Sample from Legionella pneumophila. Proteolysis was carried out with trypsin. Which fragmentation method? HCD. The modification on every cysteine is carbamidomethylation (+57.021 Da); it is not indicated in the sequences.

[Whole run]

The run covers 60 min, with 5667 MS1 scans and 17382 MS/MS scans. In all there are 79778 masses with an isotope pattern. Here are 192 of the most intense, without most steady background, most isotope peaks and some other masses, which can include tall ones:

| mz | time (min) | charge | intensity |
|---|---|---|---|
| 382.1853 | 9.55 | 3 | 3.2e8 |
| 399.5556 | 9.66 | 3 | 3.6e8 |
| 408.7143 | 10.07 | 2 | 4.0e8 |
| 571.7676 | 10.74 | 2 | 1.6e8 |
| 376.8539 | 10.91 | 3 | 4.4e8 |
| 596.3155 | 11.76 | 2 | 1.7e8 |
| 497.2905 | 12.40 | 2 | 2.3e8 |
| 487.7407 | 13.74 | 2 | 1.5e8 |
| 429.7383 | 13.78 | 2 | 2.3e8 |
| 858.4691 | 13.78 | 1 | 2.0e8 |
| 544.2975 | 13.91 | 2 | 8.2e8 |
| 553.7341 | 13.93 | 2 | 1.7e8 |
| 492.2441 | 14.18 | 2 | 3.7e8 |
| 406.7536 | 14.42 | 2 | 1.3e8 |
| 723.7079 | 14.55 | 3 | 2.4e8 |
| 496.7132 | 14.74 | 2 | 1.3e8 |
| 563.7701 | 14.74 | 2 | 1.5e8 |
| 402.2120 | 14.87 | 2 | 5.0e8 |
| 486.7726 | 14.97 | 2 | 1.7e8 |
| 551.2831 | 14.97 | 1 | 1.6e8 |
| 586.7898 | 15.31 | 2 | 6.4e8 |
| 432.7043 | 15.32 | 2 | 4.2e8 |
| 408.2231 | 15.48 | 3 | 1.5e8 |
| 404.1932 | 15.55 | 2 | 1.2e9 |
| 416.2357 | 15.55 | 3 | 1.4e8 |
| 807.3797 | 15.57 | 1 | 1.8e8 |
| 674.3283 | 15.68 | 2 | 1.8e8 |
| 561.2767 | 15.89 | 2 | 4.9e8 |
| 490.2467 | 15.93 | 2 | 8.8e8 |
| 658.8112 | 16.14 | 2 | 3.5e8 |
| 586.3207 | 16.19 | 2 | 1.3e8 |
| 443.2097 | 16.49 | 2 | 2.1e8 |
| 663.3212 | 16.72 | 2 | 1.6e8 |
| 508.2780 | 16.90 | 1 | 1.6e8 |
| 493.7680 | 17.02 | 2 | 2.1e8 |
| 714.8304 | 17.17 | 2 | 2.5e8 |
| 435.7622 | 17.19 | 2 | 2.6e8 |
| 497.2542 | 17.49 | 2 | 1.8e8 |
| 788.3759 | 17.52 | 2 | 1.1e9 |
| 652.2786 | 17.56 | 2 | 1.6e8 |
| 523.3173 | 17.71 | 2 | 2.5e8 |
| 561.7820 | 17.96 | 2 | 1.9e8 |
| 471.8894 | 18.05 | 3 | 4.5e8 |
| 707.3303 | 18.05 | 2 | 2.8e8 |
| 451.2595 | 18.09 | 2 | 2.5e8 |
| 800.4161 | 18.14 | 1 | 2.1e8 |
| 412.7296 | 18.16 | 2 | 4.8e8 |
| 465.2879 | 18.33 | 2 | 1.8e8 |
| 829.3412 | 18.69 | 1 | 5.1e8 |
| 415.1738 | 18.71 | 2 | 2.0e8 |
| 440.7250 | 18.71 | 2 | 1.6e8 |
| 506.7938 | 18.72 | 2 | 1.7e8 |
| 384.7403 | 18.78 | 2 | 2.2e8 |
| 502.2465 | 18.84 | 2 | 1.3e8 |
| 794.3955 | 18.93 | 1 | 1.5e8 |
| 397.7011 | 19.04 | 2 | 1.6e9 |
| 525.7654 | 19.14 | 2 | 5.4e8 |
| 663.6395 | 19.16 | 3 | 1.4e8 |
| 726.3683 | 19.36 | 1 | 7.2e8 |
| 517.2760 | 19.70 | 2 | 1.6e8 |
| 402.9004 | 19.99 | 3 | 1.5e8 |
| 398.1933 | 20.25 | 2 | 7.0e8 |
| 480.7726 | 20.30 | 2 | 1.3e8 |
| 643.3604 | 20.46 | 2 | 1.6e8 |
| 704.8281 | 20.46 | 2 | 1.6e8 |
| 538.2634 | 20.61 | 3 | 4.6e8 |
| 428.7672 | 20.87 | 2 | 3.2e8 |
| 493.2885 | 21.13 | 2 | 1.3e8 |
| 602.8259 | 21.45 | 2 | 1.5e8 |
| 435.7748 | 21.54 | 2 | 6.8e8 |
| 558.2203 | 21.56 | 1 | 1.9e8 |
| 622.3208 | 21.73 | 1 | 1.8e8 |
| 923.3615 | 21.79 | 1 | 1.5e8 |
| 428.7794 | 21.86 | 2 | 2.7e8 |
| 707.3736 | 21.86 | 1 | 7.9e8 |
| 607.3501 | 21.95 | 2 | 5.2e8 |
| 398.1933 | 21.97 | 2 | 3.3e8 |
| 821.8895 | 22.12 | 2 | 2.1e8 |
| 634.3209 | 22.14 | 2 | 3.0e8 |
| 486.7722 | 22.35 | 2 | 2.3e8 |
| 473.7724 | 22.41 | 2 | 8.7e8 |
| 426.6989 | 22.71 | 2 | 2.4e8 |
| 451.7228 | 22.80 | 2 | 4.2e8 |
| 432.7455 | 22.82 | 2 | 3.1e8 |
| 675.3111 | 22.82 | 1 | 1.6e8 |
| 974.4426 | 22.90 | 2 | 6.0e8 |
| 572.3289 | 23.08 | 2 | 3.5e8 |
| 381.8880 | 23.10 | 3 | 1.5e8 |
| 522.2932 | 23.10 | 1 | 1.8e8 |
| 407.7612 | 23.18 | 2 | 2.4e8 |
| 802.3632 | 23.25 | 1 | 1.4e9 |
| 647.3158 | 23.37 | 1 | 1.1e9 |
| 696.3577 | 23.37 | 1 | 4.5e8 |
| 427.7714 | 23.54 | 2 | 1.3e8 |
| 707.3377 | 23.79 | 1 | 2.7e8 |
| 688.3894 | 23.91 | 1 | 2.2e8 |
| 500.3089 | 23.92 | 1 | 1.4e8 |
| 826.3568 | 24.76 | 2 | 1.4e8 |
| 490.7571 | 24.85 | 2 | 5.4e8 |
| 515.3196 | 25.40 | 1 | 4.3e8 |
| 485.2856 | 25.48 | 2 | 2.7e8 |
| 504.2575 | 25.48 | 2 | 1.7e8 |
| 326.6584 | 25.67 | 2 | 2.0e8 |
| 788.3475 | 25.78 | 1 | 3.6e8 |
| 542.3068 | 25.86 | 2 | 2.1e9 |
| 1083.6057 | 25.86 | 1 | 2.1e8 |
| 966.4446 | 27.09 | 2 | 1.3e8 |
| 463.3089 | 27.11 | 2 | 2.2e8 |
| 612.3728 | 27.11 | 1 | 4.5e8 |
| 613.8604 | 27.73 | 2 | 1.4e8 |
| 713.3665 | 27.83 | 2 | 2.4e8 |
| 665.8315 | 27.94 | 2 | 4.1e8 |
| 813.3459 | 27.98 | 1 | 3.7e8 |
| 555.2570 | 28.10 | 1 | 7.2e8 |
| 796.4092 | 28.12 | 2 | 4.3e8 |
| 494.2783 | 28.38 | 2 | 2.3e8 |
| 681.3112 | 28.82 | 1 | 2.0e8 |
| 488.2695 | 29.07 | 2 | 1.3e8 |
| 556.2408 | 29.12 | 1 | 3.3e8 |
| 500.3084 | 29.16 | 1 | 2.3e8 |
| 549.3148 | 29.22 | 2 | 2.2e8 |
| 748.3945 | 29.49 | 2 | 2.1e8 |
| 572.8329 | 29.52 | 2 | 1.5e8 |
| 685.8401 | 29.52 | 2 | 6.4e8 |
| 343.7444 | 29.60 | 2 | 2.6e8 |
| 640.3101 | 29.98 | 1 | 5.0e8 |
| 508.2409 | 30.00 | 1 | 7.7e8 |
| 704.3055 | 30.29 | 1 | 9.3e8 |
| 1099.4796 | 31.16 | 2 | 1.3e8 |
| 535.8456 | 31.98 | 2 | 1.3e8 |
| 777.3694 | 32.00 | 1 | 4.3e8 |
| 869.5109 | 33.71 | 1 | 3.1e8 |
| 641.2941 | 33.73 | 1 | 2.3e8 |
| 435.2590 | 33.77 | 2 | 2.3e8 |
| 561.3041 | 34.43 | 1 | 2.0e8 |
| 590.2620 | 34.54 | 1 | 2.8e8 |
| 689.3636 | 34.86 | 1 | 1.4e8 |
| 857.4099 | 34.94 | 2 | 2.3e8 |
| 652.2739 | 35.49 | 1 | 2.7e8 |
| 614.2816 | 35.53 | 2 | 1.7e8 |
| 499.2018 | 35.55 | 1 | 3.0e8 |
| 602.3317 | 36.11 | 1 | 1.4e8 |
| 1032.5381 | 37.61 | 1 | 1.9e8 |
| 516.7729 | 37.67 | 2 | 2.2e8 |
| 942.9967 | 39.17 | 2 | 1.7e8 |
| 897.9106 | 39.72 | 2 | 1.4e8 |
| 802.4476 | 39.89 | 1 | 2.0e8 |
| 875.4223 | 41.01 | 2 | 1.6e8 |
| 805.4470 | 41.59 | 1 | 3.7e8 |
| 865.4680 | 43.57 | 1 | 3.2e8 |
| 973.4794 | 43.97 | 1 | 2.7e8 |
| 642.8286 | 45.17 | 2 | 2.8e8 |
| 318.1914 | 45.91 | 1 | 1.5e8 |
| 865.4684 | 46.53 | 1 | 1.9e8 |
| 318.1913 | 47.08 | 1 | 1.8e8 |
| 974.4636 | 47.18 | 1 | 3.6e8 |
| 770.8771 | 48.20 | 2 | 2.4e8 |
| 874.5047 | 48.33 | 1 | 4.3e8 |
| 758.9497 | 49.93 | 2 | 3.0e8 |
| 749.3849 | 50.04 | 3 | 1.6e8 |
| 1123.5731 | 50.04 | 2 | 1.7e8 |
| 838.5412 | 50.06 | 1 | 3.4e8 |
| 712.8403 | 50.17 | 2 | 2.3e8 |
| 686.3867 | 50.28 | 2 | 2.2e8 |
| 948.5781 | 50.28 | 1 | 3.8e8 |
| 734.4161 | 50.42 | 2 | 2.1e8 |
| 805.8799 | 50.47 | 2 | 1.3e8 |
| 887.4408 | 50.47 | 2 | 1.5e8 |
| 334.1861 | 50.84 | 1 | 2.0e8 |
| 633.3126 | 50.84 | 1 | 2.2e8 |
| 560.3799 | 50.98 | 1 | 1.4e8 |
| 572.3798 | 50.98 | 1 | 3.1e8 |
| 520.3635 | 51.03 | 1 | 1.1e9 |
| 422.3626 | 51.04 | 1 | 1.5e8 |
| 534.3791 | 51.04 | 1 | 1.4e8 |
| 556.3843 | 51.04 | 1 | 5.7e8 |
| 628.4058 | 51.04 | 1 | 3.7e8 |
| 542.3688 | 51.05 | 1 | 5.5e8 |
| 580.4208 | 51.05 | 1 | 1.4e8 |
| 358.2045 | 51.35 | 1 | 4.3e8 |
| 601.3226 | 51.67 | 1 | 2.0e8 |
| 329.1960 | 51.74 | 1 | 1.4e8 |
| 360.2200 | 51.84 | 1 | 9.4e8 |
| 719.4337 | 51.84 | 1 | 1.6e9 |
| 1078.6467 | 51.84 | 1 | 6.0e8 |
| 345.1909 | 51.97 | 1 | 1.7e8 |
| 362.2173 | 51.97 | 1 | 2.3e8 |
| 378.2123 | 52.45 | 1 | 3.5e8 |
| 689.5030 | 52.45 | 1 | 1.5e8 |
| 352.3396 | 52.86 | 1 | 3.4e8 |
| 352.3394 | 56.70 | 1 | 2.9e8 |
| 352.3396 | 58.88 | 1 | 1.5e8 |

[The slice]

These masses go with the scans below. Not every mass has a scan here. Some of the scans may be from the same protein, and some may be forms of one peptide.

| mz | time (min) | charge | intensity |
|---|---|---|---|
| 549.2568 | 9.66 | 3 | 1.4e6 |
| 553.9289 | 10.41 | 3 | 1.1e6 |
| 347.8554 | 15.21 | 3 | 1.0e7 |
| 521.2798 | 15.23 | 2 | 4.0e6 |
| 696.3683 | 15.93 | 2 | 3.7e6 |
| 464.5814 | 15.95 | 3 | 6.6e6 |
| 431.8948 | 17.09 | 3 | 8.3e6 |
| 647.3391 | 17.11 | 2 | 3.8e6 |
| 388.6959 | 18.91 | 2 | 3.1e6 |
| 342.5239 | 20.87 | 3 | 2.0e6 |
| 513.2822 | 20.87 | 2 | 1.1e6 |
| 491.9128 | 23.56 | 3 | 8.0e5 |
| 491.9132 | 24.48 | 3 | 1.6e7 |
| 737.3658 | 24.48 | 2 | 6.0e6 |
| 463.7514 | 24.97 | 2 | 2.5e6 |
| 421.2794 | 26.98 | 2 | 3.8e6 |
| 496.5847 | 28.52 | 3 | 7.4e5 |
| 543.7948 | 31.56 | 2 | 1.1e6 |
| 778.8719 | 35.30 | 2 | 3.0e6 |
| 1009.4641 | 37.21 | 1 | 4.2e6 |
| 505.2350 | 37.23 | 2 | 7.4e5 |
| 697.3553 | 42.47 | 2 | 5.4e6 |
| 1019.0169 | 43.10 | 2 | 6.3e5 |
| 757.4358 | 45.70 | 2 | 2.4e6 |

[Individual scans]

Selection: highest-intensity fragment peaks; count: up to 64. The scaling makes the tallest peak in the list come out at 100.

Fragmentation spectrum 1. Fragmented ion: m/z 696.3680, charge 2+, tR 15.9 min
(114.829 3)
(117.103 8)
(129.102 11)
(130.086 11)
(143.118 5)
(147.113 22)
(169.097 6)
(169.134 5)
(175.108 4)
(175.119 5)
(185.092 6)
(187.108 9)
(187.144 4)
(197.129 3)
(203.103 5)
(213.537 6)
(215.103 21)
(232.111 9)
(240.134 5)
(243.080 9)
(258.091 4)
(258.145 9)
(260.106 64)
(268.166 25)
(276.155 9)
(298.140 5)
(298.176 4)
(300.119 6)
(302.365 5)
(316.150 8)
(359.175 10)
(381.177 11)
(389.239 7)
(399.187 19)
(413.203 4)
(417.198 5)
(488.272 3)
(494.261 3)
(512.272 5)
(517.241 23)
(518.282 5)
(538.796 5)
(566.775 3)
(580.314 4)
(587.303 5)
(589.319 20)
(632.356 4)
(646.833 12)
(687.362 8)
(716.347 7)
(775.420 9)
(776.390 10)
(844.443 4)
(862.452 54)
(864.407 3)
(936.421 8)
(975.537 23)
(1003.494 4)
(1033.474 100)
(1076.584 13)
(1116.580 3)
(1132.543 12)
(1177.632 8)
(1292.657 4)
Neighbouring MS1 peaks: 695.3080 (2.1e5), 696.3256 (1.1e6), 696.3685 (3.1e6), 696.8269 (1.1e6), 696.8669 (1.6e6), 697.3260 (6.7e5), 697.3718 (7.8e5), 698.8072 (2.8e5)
Fragment annotation:
mz,ion
147.11,y(1)
276.16,y(2)
389.24,y(3)
518.28,y(4)
775.42,y(6)
862.45,y(7)
975.54,y(8)
488.27,y(8)++
1076.58,y(9)
538.80,y(9)++
1177.63,y(10)
589.32,y(10)++
1292.66,y(11)
646.83,y(11)++
215.10,b(2)
316.15,b(3)
417.20,b(4)
1003.49,b(9)
1116.58,b(10)
129.10,y(1)-H2O
130.09,y(1)-NH3
258.15,y(2)-H2O
844.44,y(7)-H2O
580.31,y(10)-H2O++
298.14,b(3)-H2O
399.19,b(4)-H2O
512.27,b(5)-H2O
187.11,a(2)
687.36,prec-H2O++
175.11,internal TT-CO
185.09,internal TT-H2O
203.10,internal TT
Matches: {"VDTTISKEELEK": 0.99}

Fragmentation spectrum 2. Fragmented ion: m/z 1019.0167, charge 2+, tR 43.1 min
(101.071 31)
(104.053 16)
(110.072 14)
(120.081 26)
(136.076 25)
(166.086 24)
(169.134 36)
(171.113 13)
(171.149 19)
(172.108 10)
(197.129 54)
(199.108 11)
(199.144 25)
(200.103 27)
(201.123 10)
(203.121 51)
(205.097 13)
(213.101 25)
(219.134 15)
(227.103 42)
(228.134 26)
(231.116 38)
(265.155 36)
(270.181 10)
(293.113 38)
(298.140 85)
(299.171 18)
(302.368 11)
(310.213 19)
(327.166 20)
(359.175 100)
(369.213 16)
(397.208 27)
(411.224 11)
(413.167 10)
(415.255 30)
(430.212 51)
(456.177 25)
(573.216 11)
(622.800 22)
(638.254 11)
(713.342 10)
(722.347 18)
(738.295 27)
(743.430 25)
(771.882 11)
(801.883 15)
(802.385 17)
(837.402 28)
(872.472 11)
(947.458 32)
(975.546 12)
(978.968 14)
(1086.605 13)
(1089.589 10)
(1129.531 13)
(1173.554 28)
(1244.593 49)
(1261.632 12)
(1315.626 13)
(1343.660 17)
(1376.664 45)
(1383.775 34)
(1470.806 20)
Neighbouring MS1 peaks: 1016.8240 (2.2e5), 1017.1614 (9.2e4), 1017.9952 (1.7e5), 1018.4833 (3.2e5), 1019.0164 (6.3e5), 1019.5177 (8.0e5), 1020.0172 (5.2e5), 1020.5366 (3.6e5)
Fragment annotation:
mz,ion
166.09,y(1)
265.16,y(2)
231.12,b(2)
359.18,b(3)
430.21,b(4)
975.55,b(9)
1089.59,b(10)
1261.63,b(12)
1376.66,b(13)
801.88,b(15)++
837.40,b(16)++
203.12,a(2)
270.18,internal AVV
298.14,internal PEA
299.17,internal VQA
310.21,internal PVI
397.21,internal PEAV
413.17,internal DPEA
101.07,Q immonium
104.05,M immonium
110.07,H immonium
120.08,F immonium
802.39,b(15)++ M+1
Matches: {"MVQAPVIHVNGDDPEAVVF": 0.90}

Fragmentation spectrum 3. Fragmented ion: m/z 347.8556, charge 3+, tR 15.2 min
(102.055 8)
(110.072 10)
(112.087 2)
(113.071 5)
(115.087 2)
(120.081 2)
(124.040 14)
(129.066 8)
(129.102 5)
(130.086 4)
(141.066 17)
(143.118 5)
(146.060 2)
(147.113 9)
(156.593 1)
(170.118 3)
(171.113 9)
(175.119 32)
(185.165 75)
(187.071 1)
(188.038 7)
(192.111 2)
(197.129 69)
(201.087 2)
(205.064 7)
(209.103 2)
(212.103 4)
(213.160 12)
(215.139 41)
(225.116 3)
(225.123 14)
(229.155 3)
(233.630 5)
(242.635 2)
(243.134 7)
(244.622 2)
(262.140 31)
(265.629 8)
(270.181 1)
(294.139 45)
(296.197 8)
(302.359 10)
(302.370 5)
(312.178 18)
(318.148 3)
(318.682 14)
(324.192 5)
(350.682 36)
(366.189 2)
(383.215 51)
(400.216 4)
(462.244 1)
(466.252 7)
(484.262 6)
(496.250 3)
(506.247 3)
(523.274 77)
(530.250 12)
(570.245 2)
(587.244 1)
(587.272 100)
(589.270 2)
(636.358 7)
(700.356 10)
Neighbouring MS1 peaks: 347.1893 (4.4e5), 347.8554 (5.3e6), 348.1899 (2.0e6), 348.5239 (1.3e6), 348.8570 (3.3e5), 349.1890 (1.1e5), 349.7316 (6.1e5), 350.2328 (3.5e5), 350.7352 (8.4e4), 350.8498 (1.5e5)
Fragment annotation:
mz,ion
175.12,y(1)
312.18,y(2)
156.59,y(2)++
383.22,y(3)
192.11,y(3)++
530.25,y(4)
265.63,y(4)++
587.27,y(5)
294.14,y(5)++
700.36,y(6)
350.68,y(6)++
400.22,y(7)++
243.13,b(2)
366.19,y(3)-NH3
466.25,y(4)-CH4SO
233.63,y(4)-CH4SO++
523.27,y(5)-CH4SO
570.25,y(5)-NH3
262.14,y(5)-CH4SO++
636.36,y(6)-CH4SO
318.68,y(6)-CH4SO++
225.12,b(2)-H2O
324.19,b(3)-H2O
102.06,a(1)
215.14,a(2)
143.12,internal IG-CO
171.11,internal IG
185.17,internal LV-CO
205.06,internal GM[Oxidation]
209.10,internal AH
213.16,internal LV
270.18,internal VIG
318.15,internal IGM[Oxidation]
110.07,H immonium
112.09,R-NH3 immonium
Matches: {"ELVIGM[Oxidation]AHR": 0.99}

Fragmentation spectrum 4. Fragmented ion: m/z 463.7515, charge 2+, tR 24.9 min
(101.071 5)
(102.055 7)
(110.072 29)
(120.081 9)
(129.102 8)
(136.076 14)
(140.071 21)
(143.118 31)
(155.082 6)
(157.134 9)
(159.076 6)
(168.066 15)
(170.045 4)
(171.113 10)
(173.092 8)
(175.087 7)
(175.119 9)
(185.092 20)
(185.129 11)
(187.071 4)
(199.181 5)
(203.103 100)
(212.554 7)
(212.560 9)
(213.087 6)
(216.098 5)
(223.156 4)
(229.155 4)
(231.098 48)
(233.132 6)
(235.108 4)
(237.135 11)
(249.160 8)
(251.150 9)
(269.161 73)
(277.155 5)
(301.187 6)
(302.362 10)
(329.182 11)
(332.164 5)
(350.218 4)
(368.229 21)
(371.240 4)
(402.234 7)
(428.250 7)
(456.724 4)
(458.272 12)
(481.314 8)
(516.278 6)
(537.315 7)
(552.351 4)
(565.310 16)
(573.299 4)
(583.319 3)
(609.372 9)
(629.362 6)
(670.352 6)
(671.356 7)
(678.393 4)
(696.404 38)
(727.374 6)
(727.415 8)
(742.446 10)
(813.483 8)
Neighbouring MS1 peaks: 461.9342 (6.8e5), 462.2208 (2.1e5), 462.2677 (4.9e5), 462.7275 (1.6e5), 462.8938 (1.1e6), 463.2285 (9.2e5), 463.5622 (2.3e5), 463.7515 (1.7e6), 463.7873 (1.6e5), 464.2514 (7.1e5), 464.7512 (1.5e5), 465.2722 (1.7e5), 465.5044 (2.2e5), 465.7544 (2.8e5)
Fragment annotation:
mz,ion
269.16,y(2)
368.23,y(3)
481.31,y(4)
552.35,y(5)
609.37,y(6)
696.40,y(7)
231.10,b(2)
251.15,y(2)-H2O
350.22,y(3)-H2O
678.39,y(7)-H2O
213.09,b(2)-H2O
203.10,a(2)
157.13,internal AI-CO
185.13,internal AI
216.10,internal SGA
237.14,internal VH
329.18,internal SGAI
102.06,E immonium
110.07,H immonium
Matches: {"TESGAIVHL": 0.99}

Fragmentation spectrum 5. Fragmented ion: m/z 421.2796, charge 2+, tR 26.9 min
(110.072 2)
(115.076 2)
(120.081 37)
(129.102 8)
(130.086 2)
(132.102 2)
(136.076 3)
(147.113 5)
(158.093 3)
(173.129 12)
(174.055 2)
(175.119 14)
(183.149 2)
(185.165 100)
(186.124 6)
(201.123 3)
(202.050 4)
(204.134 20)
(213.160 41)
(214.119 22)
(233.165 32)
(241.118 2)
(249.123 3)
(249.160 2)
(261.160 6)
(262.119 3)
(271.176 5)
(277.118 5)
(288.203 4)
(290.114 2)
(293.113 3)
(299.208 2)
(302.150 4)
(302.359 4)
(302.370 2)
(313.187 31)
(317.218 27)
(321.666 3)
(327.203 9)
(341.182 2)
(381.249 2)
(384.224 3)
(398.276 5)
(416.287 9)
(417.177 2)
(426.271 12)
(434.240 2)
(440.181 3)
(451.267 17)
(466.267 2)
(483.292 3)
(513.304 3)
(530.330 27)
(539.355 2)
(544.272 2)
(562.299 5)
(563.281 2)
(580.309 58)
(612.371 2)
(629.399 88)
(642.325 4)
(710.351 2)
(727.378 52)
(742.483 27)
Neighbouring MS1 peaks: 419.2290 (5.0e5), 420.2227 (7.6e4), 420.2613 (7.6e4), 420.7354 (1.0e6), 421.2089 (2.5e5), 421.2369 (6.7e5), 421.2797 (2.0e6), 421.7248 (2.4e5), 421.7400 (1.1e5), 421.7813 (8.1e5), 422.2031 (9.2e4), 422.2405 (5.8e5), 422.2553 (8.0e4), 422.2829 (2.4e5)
Fragment annotation:
mz,ion
147.11,y(1)
204.13,y(2)
317.22,y(3)
416.29,y(4)
530.33,y(5)
629.40,y(6)
742.48,y(7)
213.16,b(2)
426.27,b(4)
129.10,y(1)-H2O
130.09,y(1)-NH3
186.12,y(2)-H2O
299.21,y(3)-H2O
398.28,y(4)-H2O
513.30,y(5)-NH3
612.37,y(6)-NH3
185.17,a(2)
214.12,internal VN
313.19,internal VNV
327.20,internal LVN
384.22,internal NVLG
Matches: {"VLVNVLGK": 0.99}

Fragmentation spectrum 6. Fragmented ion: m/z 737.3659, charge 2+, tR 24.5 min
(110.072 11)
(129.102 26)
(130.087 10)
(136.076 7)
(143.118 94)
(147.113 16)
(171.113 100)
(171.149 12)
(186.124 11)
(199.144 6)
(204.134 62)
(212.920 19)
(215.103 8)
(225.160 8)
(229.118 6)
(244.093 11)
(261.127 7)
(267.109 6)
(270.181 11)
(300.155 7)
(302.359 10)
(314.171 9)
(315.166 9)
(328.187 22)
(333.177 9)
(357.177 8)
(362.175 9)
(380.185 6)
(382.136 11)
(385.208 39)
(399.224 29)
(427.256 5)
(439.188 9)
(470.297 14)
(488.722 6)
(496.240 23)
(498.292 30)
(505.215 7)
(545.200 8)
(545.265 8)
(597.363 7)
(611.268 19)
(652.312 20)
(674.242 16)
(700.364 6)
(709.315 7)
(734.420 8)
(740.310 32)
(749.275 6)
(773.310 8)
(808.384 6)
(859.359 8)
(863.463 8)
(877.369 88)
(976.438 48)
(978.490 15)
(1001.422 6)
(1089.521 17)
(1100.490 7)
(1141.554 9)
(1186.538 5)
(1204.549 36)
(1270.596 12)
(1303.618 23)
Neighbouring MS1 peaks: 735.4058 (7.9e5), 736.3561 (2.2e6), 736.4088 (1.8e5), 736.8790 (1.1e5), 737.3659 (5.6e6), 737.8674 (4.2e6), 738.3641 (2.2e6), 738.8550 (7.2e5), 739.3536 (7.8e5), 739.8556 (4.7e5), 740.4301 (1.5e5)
Fragment annotation:
mz,ion
147.11,y(1)
204.13,y(2)
333.18,y(3)
496.24,y(4)
611.27,y(5)
740.31,y(6)
877.37,y(7)
439.19,y(7)++
976.44,y(8)
488.72,y(8)++
1089.52,y(9)
545.27,y(9)++
1204.55,y(10)
1303.62,y(11)
652.31,y(11)++
171.11,b(2)
270.18,b(3)
385.21,b(4)
498.29,b(5)
597.36,b(6)
734.42,b(7)
863.46,b(8)
978.49,b(9)
1141.55,b(10)
1270.60,b(11)
129.10,y(1)-H2O
130.09,y(1)-NH3
186.12,y(2)-H2O
315.17,y(3)-H2O
859.36,y(7)-H2O
1186.54,y(10)-H2O
143.12,a(2)
470.30,a(5)
171.15,internal VV-CO
199.14,internal VV
215.10,internal VD
229.12,internal DL
267.11,internal HE
314.17,internal VVD
328.19,internal VDL
382.14,internal HED
427.26,internal VVDL
545.20,internal HEDY
110.07,H immonium
136.08,Y immonium
Matches: {"AVVDLVHEDYEGK": 0.99}

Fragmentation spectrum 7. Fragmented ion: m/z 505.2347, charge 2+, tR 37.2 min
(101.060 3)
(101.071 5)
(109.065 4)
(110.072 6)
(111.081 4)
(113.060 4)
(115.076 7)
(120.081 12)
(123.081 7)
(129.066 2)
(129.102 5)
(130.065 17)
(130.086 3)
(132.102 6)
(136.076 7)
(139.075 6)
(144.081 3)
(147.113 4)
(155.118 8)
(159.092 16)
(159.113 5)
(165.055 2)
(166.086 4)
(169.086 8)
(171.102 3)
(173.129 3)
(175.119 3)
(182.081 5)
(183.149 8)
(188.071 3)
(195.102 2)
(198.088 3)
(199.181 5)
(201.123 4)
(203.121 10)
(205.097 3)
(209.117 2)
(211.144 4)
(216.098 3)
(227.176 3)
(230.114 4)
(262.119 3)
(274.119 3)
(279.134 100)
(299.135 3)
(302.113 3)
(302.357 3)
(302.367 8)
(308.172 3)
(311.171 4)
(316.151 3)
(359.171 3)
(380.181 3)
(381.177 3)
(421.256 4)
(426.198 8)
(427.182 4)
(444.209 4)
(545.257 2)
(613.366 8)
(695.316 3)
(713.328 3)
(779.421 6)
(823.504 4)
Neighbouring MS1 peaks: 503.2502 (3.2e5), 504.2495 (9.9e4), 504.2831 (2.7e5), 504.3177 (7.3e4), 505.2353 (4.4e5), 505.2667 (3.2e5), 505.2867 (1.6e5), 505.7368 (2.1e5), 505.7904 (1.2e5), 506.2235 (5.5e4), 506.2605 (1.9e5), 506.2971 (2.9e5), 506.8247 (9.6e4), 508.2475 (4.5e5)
Fragment annotation:
mz,ion
182.08,y(1)
279.13,y(2)
380.18,y(3)
216.10,b(2)
444.21,b(4)
198.09,b(2)-H2O
311.17,b(3)-H2O
426.20,b(4)-H2O
427.18,b(4)-NH3
713.33,b(6)-H2O
101.07,a(1)
173.13,internal SL-CO
201.12,internal SL
274.12,internal DW-CO
302.11,internal DW
316.15,internal SLD
136.08,Y immonium
159.09,W immonium
Matches: {"QSLDWTPY": 0.99}

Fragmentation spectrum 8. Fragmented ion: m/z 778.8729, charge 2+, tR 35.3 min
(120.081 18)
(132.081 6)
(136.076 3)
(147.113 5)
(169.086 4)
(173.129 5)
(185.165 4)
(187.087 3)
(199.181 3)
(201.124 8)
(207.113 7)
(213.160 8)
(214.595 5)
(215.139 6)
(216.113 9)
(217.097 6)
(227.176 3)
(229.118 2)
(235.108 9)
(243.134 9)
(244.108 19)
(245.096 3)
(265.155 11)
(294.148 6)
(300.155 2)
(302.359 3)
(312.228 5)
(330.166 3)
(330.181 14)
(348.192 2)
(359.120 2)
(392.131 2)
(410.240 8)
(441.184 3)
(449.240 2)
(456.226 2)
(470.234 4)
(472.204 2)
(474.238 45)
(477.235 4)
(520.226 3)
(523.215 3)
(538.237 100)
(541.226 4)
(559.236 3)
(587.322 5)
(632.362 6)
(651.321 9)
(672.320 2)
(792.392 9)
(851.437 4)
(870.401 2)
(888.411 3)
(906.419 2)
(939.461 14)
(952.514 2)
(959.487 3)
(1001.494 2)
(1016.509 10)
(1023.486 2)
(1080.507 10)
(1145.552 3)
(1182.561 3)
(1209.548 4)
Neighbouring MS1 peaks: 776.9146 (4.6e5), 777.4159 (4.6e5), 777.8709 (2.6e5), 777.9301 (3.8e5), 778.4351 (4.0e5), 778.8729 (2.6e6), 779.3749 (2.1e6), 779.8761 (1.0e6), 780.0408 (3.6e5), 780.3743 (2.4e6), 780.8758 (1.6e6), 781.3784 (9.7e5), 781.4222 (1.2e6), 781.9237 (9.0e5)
Fragment annotation:
mz,ion
147.11,y(1)
294.15,y(2)
441.18,y(3)
538.24,y(4)
651.32,y(5)
851.44,y(7)
1023.49,y(9)
1080.51,y(10)
1209.55,y(11)
235.11,b(2)
348.19,b(3)
477.24,b(4)
906.42,b(9)
474.24,y(4)-CH4SO
520.23,y(4)-H2O
587.32,y(5)-CH4SO
959.49,y(9)-CH4SO
1016.51,y(10)-CH4SO
1145.55,y(11)-CH4SO
217.10,b(2)-H2O
330.18,b(3)-H2O
888.41,b(9)-H2O
1001.49,b(10)-H2O
207.11,a(2)
449.24,a(4)
173.13,internal SL-CO
199.18,internal LI-CO
201.12,internal SL
215.14,internal LE-CO
227.18,internal LI
243.13,internal LE
245.10,internal PM[Oxidation]
300.16,internal LEG
330.17,internal SLE
359.12,internal EGGD
392.13,internal PM[Oxidation]M[Oxidation]
120.08,F immonium
Matches: {"FSLEGGDSLIPM[Oxidation]M[Oxidation]K": 0.99}

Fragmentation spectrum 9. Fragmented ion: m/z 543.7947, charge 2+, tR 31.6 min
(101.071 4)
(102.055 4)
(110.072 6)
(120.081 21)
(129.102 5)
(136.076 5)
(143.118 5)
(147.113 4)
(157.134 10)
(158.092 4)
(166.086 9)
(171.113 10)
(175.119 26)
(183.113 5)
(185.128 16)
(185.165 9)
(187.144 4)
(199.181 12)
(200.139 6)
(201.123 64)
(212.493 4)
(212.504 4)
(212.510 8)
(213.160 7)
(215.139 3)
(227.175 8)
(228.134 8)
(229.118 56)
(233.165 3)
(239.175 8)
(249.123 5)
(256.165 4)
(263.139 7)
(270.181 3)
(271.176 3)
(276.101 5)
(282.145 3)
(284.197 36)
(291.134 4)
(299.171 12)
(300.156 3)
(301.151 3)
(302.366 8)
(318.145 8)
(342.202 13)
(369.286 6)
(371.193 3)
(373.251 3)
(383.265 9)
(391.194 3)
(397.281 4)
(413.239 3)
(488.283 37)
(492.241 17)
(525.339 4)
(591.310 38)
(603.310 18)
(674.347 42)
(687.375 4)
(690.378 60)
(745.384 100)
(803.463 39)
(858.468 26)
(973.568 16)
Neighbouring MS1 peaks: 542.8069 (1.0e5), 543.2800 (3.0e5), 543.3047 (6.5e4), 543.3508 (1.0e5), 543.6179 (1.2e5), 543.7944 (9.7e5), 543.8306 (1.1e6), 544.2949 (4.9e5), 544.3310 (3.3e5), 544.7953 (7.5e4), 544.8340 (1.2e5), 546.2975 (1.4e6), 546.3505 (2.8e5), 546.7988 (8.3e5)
Fragment annotation:
mz,ion
175.12,y(1)
488.28,y(4)
603.31,y(5)
674.35,y(6)
745.38,y(7)
858.47,y(8)
229.12,b(2)
342.20,b(3)
413.24,b(4)
158.09,y(1)-NH3
301.15,y(2)-NH3
201.12,a(2)
143.12,internal GL-CO
157.13,internal IA-CO
171.11,internal GL
185.13,internal IA
199.18,internal LI-CO
227.18,internal LI
256.17,internal IAA
371.19,internal IAAD
Matches: {"DLIAADGLE[Methyl]R": 0.90}

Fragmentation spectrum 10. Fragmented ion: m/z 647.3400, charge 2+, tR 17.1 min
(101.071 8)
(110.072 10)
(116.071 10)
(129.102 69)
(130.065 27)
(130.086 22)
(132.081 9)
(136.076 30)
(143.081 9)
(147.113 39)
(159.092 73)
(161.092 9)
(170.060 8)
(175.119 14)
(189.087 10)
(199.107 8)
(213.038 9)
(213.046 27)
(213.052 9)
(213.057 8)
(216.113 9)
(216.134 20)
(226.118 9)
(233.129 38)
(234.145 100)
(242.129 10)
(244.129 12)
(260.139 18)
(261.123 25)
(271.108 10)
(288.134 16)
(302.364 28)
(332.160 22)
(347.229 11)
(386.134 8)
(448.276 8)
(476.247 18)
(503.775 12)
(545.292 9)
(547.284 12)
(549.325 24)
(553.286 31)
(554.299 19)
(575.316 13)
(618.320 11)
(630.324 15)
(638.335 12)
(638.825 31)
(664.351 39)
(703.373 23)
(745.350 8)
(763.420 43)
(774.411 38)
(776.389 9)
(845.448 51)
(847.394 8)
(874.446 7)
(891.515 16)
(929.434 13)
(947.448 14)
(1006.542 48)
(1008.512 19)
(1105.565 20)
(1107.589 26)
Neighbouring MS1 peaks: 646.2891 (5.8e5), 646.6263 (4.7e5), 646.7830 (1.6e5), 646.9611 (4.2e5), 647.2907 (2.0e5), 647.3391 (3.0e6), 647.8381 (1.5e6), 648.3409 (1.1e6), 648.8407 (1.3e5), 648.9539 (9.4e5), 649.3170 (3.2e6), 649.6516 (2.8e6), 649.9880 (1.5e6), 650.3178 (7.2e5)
Fragment annotation:
mz,ion
147.11,y(1)
234.15,y(2)
347.23,y(3)
448.28,y(4)
549.33,y(5)
664.35,y(6)
763.42,y(7)
891.52,y(8)
1006.54,y(9)
503.78,y(9)++
1107.59,y(10)
554.30,y(10)++
288.13,b(2)
630.32,b(5)
745.35,b(6)
947.45,b(8)
129.10,y(1)-H2O
130.09,y(1)-NH3
216.13,y(2)-H2O
545.29,y(10)-H2O++
929.43,b(8)-H2O
260.14,a(2)
638.34,prec-H2O++
638.83,prec-NH3++
244.13,internal DK
159.09,W immonium
Matches: {"WTDKVDTTISK": 0.99}
Probable second peptide in the scan: STPYAAQVATER, charge 2, m/z 647.33; its peaks: y(1) 175.12, b(2) 189.09, y(4) 476.25, y(5) 575.32, y(6) 703.37, y(7) 774.41, y(8) 845.45, y(9) 1008.51, y(10) 1105.57

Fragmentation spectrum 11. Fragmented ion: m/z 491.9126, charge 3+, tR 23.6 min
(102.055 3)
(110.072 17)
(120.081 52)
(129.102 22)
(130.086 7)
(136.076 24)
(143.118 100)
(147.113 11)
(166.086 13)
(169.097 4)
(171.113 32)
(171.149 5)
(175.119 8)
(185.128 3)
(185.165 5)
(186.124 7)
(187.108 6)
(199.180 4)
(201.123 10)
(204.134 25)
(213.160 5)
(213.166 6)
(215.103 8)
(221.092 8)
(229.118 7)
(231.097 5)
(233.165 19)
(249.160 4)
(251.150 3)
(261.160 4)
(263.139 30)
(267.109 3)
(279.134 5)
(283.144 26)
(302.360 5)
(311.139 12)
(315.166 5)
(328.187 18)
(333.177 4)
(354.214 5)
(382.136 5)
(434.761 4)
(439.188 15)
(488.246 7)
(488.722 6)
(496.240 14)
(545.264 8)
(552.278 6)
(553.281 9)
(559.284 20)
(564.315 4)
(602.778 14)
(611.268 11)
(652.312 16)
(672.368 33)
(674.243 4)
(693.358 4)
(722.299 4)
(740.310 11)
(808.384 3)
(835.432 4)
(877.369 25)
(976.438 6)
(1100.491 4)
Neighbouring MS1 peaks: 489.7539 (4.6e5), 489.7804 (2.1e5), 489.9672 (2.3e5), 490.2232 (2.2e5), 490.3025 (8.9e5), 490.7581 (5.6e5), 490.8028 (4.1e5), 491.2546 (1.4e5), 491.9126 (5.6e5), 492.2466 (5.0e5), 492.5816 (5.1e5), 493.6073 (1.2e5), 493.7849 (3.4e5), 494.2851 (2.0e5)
The same neutral mass as scan 6, at another charge. Shared peaks include scan 6's y(5), y(6), y(7), y(7)++, y(8), y(8)++, y(9)++ and y(11)++.
Fragment annotation:
mz,ion
147.11,y(1)
204.13,y(2)
333.18,y(3)
496.24,y(4)
611.27,y(5)
740.31,y(6)
877.37,y(7)
439.19,y(7)++
976.44,y(8)
488.72,y(8)++
545.26,y(9)++
602.78,y(10)++
652.31,y(11)++
171.11,b(2)
129.10,y(1)-H2O
130.09,y(1)-NH3
186.12,y(2)-H2O
187.11,y(2)-NH3
315.17,y(3)-H2O
722.30,y(6)-H2O
143.12,a(2)
185.17,internal LV-CO
201.12,internal DL-CO
213.16,internal LV
215.10,internal VD
229.12,internal DL
267.11,internal HE
328.19,internal VDL
382.14,internal HED
102.06,E immonium
110.07,H immonium
136.08,Y immonium
Matches: {"AVVDLVHEDYEGK": 0.99}

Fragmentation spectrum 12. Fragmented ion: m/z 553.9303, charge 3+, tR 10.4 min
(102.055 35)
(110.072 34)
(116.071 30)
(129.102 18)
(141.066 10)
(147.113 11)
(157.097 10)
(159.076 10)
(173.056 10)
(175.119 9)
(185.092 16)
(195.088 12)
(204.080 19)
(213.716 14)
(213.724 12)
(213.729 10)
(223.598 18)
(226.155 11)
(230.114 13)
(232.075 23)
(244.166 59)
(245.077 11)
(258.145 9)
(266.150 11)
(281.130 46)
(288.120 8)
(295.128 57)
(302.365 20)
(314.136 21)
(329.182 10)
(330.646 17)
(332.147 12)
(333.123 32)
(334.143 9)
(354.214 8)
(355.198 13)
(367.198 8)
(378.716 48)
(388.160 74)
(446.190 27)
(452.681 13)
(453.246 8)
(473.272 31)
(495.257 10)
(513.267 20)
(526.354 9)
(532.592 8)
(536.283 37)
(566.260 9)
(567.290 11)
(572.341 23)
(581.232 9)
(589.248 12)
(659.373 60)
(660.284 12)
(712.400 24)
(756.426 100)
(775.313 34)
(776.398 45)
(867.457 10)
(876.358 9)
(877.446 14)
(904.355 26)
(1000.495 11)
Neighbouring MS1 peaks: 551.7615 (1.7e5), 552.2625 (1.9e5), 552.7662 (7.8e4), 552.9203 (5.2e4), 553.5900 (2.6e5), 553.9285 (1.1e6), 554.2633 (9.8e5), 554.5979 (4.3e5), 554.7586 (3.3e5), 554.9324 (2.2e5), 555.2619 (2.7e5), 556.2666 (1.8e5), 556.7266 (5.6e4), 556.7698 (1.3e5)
Fragment annotation:
mz,ion
147.11,y(1)
244.17,y(2)
473.27,y(4)
572.34,y(5)
659.37,y(6)
756.43,y(7)
378.72,y(7)++
1000.50,y(9)
195.09,b(2)
332.15,b(3)
446.19,b(4)
223.60,b(4)++
589.25,b(5)
295.13,b(5)++
660.28,b(6)
330.65,b(6)++
775.31,b(7)
388.16,b(7)++
904.36,b(8)
452.68,b(8)++
129.10,y(1)-H2O
226.16,y(2)-H2O
354.21,y(3)-H2O
355.20,y(3)-NH3
867.46,y(8)-H2O
314.14,b(3)-H2O
876.36,a(8)
157.10,internal PS-CO
185.09,internal PS
230.11,internal TQ
245.08,internal DE
329.18,internal VTQ
513.27,internal PSVTQ
102.06,E immonium
110.07,H immonium
Matches: {"HGHNE[Methyl]ADEPSVTQPK": 0.90}

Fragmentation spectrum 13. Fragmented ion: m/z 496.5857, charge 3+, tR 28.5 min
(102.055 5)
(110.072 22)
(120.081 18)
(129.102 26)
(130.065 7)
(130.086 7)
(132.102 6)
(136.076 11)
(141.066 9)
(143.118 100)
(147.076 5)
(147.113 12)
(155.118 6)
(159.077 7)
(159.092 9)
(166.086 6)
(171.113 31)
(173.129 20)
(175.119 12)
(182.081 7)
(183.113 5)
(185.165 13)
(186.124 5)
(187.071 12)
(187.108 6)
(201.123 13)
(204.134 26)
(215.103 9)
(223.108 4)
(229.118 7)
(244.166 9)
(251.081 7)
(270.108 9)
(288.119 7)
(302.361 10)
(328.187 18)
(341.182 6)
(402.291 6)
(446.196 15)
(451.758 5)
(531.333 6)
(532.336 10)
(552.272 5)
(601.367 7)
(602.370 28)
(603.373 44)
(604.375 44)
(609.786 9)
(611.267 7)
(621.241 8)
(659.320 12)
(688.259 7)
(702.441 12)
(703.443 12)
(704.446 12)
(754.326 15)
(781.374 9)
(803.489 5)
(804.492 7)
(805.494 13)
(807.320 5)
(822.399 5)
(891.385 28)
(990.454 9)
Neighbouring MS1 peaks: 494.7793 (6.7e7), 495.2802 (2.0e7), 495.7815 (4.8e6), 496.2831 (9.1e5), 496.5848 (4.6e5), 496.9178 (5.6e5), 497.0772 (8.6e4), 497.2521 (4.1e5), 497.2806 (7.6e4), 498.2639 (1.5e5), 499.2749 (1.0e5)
Against scan 6, the neutral mass is about 14.02 Da heavier. Shared peaks include that scan's b(2), y(1), y(2) and y(5). Shifted by that mass, divided by the ion's charge: scan 6's y(6) to 754.33, y(7) to 891.39, y(7)++ to 446.20, y(8) to 990.45, y(9)++ to 552.27.
Fragment annotation:
mz,ion
147.11,y(1)
204.13,y(2)
611.27,y(5)
754.33,y(6)
891.39,y(7)
446.20,y(7)++
990.45,y(8)
552.27,y(9)++
609.79,y(10)++
659.32,y(11)++
171.11,b(2)
129.10,y(1)-H2O
130.09,y(1)-NH3
186.12,y(2)-H2O
187.11,y(2)-NH3
143.12,a(2)
328.19,internal VDL
102.06,E immonium
110.07,H immonium
136.08,Y immonium
Matches: {"AVVDLVHE[Methyl]DYEGK": 0.85}

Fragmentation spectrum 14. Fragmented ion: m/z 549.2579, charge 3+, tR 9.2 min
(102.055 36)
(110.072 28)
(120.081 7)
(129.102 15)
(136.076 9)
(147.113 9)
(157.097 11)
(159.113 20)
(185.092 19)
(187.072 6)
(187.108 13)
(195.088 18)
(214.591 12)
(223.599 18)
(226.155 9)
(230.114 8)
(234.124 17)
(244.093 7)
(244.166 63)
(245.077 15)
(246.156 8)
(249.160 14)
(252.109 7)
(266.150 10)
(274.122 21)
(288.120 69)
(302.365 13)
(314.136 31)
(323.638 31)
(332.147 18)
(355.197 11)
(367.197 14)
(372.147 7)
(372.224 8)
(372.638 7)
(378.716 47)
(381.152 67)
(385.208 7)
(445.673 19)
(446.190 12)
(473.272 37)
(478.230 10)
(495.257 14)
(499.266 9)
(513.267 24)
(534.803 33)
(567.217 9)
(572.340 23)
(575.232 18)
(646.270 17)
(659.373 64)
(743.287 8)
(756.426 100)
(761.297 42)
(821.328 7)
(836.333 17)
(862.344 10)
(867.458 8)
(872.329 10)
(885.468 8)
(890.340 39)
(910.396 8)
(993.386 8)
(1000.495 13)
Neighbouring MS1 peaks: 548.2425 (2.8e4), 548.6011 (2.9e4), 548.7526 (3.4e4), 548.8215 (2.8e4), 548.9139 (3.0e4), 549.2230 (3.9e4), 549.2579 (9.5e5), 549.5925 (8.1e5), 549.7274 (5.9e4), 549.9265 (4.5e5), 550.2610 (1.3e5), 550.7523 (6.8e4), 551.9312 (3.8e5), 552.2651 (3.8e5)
Against scan 12, the neutral mass is about 14.02 Da lighter. Recurring here: scan 12's y(1), y(2), y(4), y(5), y(6), y(7), y(7)++ and y(9). Shifted by that mass, divided by the ion's charge: that scan's b(5) to 575.23, b(5)++ to 288.12, b(6) to 646.27, b(6)++ to 323.64, b(7) to 761.30.
Fragment annotation:
mz,ion
147.11,y(1)
244.17,y(2)
372.22,y(3)
473.27,y(4)
572.34,y(5)
659.37,y(6)
756.43,y(7)
378.72,y(7)++
885.47,y(8)
1000.50,y(9)
195.09,b(2)
332.15,b(3)
446.19,b(4)
223.60,b(4)++
575.23,b(5)
288.12,b(5)++
646.27,b(6)
323.64,b(6)++
761.30,b(7)
381.15,b(7)++
890.34,b(8)
445.67,b(8)++
129.10,y(1)-H2O
226.16,y(2)-H2O
355.20,y(3)-NH3
867.46,y(8)-H2O
314.14,b(3)-H2O
214.59,b(4)-H2O++
743.29,b(7)-H2O
372.15,b(7)-H2O++
372.64,b(7)-NH3++
872.33,b(8)-H2O
862.34,a(8)
157.10,internal PS-CO
159.11,internal SV-CO
185.09,internal PS
187.07,internal AD
187.11,internal SV
230.11,internal TQ
244.09,internal NE
245.08,internal DE
252.11,internal HN
385.21,internal PSVT
513.27,internal PSVTQ
102.06,E immonium
110.07,H immonium
Matches: {"HGHNEADEPSVTQPK": 0.99}

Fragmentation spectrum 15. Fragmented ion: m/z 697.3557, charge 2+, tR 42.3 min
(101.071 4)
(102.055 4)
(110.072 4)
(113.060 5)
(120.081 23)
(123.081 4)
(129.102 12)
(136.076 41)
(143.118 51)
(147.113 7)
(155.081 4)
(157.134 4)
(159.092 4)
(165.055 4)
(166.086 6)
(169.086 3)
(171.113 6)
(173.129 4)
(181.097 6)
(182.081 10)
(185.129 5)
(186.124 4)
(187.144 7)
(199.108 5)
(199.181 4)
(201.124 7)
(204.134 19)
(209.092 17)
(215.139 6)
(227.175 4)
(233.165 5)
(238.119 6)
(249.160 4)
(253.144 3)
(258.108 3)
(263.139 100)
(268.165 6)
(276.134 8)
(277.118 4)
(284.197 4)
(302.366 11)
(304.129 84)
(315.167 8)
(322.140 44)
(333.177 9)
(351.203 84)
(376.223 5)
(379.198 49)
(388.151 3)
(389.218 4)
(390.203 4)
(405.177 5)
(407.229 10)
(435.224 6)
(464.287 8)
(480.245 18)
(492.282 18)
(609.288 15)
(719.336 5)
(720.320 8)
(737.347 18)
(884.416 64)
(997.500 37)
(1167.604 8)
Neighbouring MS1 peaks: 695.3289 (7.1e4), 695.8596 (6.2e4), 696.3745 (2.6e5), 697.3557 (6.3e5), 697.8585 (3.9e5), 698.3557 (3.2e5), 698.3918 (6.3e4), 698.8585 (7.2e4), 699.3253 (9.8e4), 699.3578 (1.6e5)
Fragment annotation:
mz,ion
147.11,y(1)
204.13,y(2)
333.18,y(3)
480.25,y(4)
609.29,y(5)
737.35,y(6)
884.42,y(7)
997.50,y(8)
1167.60,y(10)
129.10,y(1)-H2O
186.12,y(2)-H2O
315.17,y(3)-H2O
719.34,y(6)-H2O
720.32,y(6)-NH3
209.09,b(2)-H2O
379.20,b(4)-H2O
492.28,b(5)-H2O
102.06,a(1)
199.11,a(2)
268.17,internal PGL
284.20,internal GLL
389.22,internal LFQ
405.18,internal FQE
101.07,Q immonium
120.08,F immonium
Matches: {"EPGLLFQEFEGK": 0.99}

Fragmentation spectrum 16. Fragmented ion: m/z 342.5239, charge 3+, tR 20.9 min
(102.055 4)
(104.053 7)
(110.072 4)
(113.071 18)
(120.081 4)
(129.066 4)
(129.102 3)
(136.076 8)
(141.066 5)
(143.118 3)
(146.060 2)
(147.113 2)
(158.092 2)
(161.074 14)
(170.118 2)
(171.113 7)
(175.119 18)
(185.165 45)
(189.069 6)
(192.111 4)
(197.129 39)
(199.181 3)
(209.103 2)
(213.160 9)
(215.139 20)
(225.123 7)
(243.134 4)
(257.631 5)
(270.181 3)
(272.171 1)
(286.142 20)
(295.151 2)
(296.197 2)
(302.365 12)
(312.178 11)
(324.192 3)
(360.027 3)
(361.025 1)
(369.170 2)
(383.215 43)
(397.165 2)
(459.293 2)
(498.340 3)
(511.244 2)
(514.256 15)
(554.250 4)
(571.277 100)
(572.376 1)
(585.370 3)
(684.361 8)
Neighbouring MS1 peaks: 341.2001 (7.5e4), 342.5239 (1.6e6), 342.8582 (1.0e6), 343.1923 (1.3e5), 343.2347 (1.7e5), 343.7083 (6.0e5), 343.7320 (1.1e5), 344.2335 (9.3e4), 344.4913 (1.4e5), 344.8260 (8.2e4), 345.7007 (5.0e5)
Relative to scan 3, the neutral mass is about 16.00 Da lighter. Shared peaks include that scan's b(2), y(1), y(2), y(3) and y(3)++. Moved by the same mass, divided by the ion's charge: scan 3's y(4) to 514.26, y(4)++ to 257.63, y(5) to 571.28, y(5)++ to 286.14, y(6) to 684.36.
Fragment annotation:
mz,ion
175.12,y(1)
312.18,y(2)
383.22,y(3)
192.11,y(3)++
514.26,y(4)
257.63,y(4)++
571.28,y(5)
286.14,y(5)++
684.36,y(6)
243.13,b(2)
158.09,y(1)-NH3
295.15,y(2)-NH3
554.25,y(5)-NH3
225.12,b(2)-H2O
324.19,b(3)-H2O
102.06,a(1)
215.14,a(2)
143.12,internal IG-CO
161.07,internal GM-CO
171.11,internal IG
185.17,internal LV-CO
189.07,internal GM
209.10,internal AH
213.16,internal LV
270.18,internal VIG
397.17,internal GMAH
104.05,M immonium
110.07,H immonium
Matches: {"ELVIGMAHR": 0.99}

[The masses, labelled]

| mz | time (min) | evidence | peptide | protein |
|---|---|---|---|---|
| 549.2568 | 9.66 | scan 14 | HGHNEADEPSVTQPK | 2-oxoglutarate dehydrogenase E1 component (A0AAN5PGQ1) |
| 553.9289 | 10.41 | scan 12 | HGHNE[Methyl]ADEPSVTQPK | 2-oxoglutarate dehydrogenase E1 component (A0AAN5PGQ1) |
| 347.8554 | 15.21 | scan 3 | ELVIGM[Oxidation]AHR | 2-oxoglutarate dehydrogenase E1 component (A0AAN5PGQ1) |
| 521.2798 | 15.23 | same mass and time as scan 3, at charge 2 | ELVIGM[Oxidation]AHR | 2-oxoglutarate dehydrogenase E1 component (A0AAN5PGQ1) |
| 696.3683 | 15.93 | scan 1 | VDTTISKEELEK | 2-oxoglutarate dehydrogenase E1 component (A0AAN5PGQ1) |
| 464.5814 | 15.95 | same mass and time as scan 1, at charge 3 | VDTTISKEELEK | 2-oxoglutarate dehydrogenase E1 component (A0AAN5PGQ1) |
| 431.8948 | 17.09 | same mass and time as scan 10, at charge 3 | WTDKVDTTISK | 2-oxoglutarate dehydrogenase E1 component (A0AAN5PGQ1) |
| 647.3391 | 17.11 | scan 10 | WTDKVDTTISK | 2-oxoglutarate dehydrogenase E1 component (A0AAN5PGQ1) |
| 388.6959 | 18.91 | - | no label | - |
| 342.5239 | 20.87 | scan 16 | ELVIGMAHR | 2-oxoglutarate dehydrogenase E1 component (A0AAN5PGQ1) |
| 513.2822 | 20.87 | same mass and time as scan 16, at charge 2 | ELVIGMAHR | 2-oxoglutarate dehydrogenase E1 component (A0AAN5PGQ1) |
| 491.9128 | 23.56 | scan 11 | AVVDLVHEDYEGK | 2-oxoglutarate dehydrogenase E1 component (A0AAN5PGQ1) |
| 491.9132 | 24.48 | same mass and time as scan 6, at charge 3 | AVVDLVHEDYEGK | 2-oxoglutarate dehydrogenase E1 component (A0AAN5PGQ1) |
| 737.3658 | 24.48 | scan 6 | AVVDLVHEDYEGK | 2-oxoglutarate dehydrogenase E1 component (A0AAN5PGQ1) |
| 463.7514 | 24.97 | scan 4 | TESGAIVHL | 2-oxoglutarate dehydrogenase E1 component (A0AAN5PGQ1) |
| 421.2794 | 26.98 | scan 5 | VLVNVLGK | 2-oxoglutarate dehydrogenase E1 component (A0AAN5PGQ1) |
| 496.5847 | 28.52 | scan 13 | AVVDLVHE[Methyl]DYEGK | 2-oxoglutarate dehydrogenase E1 component (A0AAN5PGQ1) |
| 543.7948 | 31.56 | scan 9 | DLIAADGLE[Methyl]R | 2-oxoglutarate dehydrogenase E1 component (A0AAN5PGQ1) |
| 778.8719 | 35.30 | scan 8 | FSLEGGDSLIPM[Oxidation]M[Oxidation]K | 2-oxoglutarate dehydrogenase E1 component (A0AAN5PGQ1) |
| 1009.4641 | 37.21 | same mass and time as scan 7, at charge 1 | QSLDWTPY | 2-oxoglutarate dehydrogenase E1 component (A0AAN5PGQ1) |
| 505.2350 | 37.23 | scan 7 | QSLDWTPY | 2-oxoglutarate dehydrogenase E1 component (A0AAN5PGQ1) |
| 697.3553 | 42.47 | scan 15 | EPGLLFQEFEGK | 2-oxoglutarate dehydrogenase E1 component (A0AAN5PGQ1) |
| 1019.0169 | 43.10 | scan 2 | MVQAPVIHVNGDDPEAVVF | 2-oxoglutarate dehydrogenase E1 component (A0AAN5PGQ1) |
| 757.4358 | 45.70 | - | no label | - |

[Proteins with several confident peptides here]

- Scans 1, 2, 3, 4, 5, 6, 7, 8, 9, 10, 11, 12, 13, 14, 15 and 16: 12 peptides of 2-oxoglutarate dehydrogenase E1 component (JBJ86_08275, A0AAN5PGQ1). These scans cover residues 212-221, 233-246, 259-267, 272-291, 312-320, 421-439, 465-479, 525-545 and 550-565 of its 944 residues.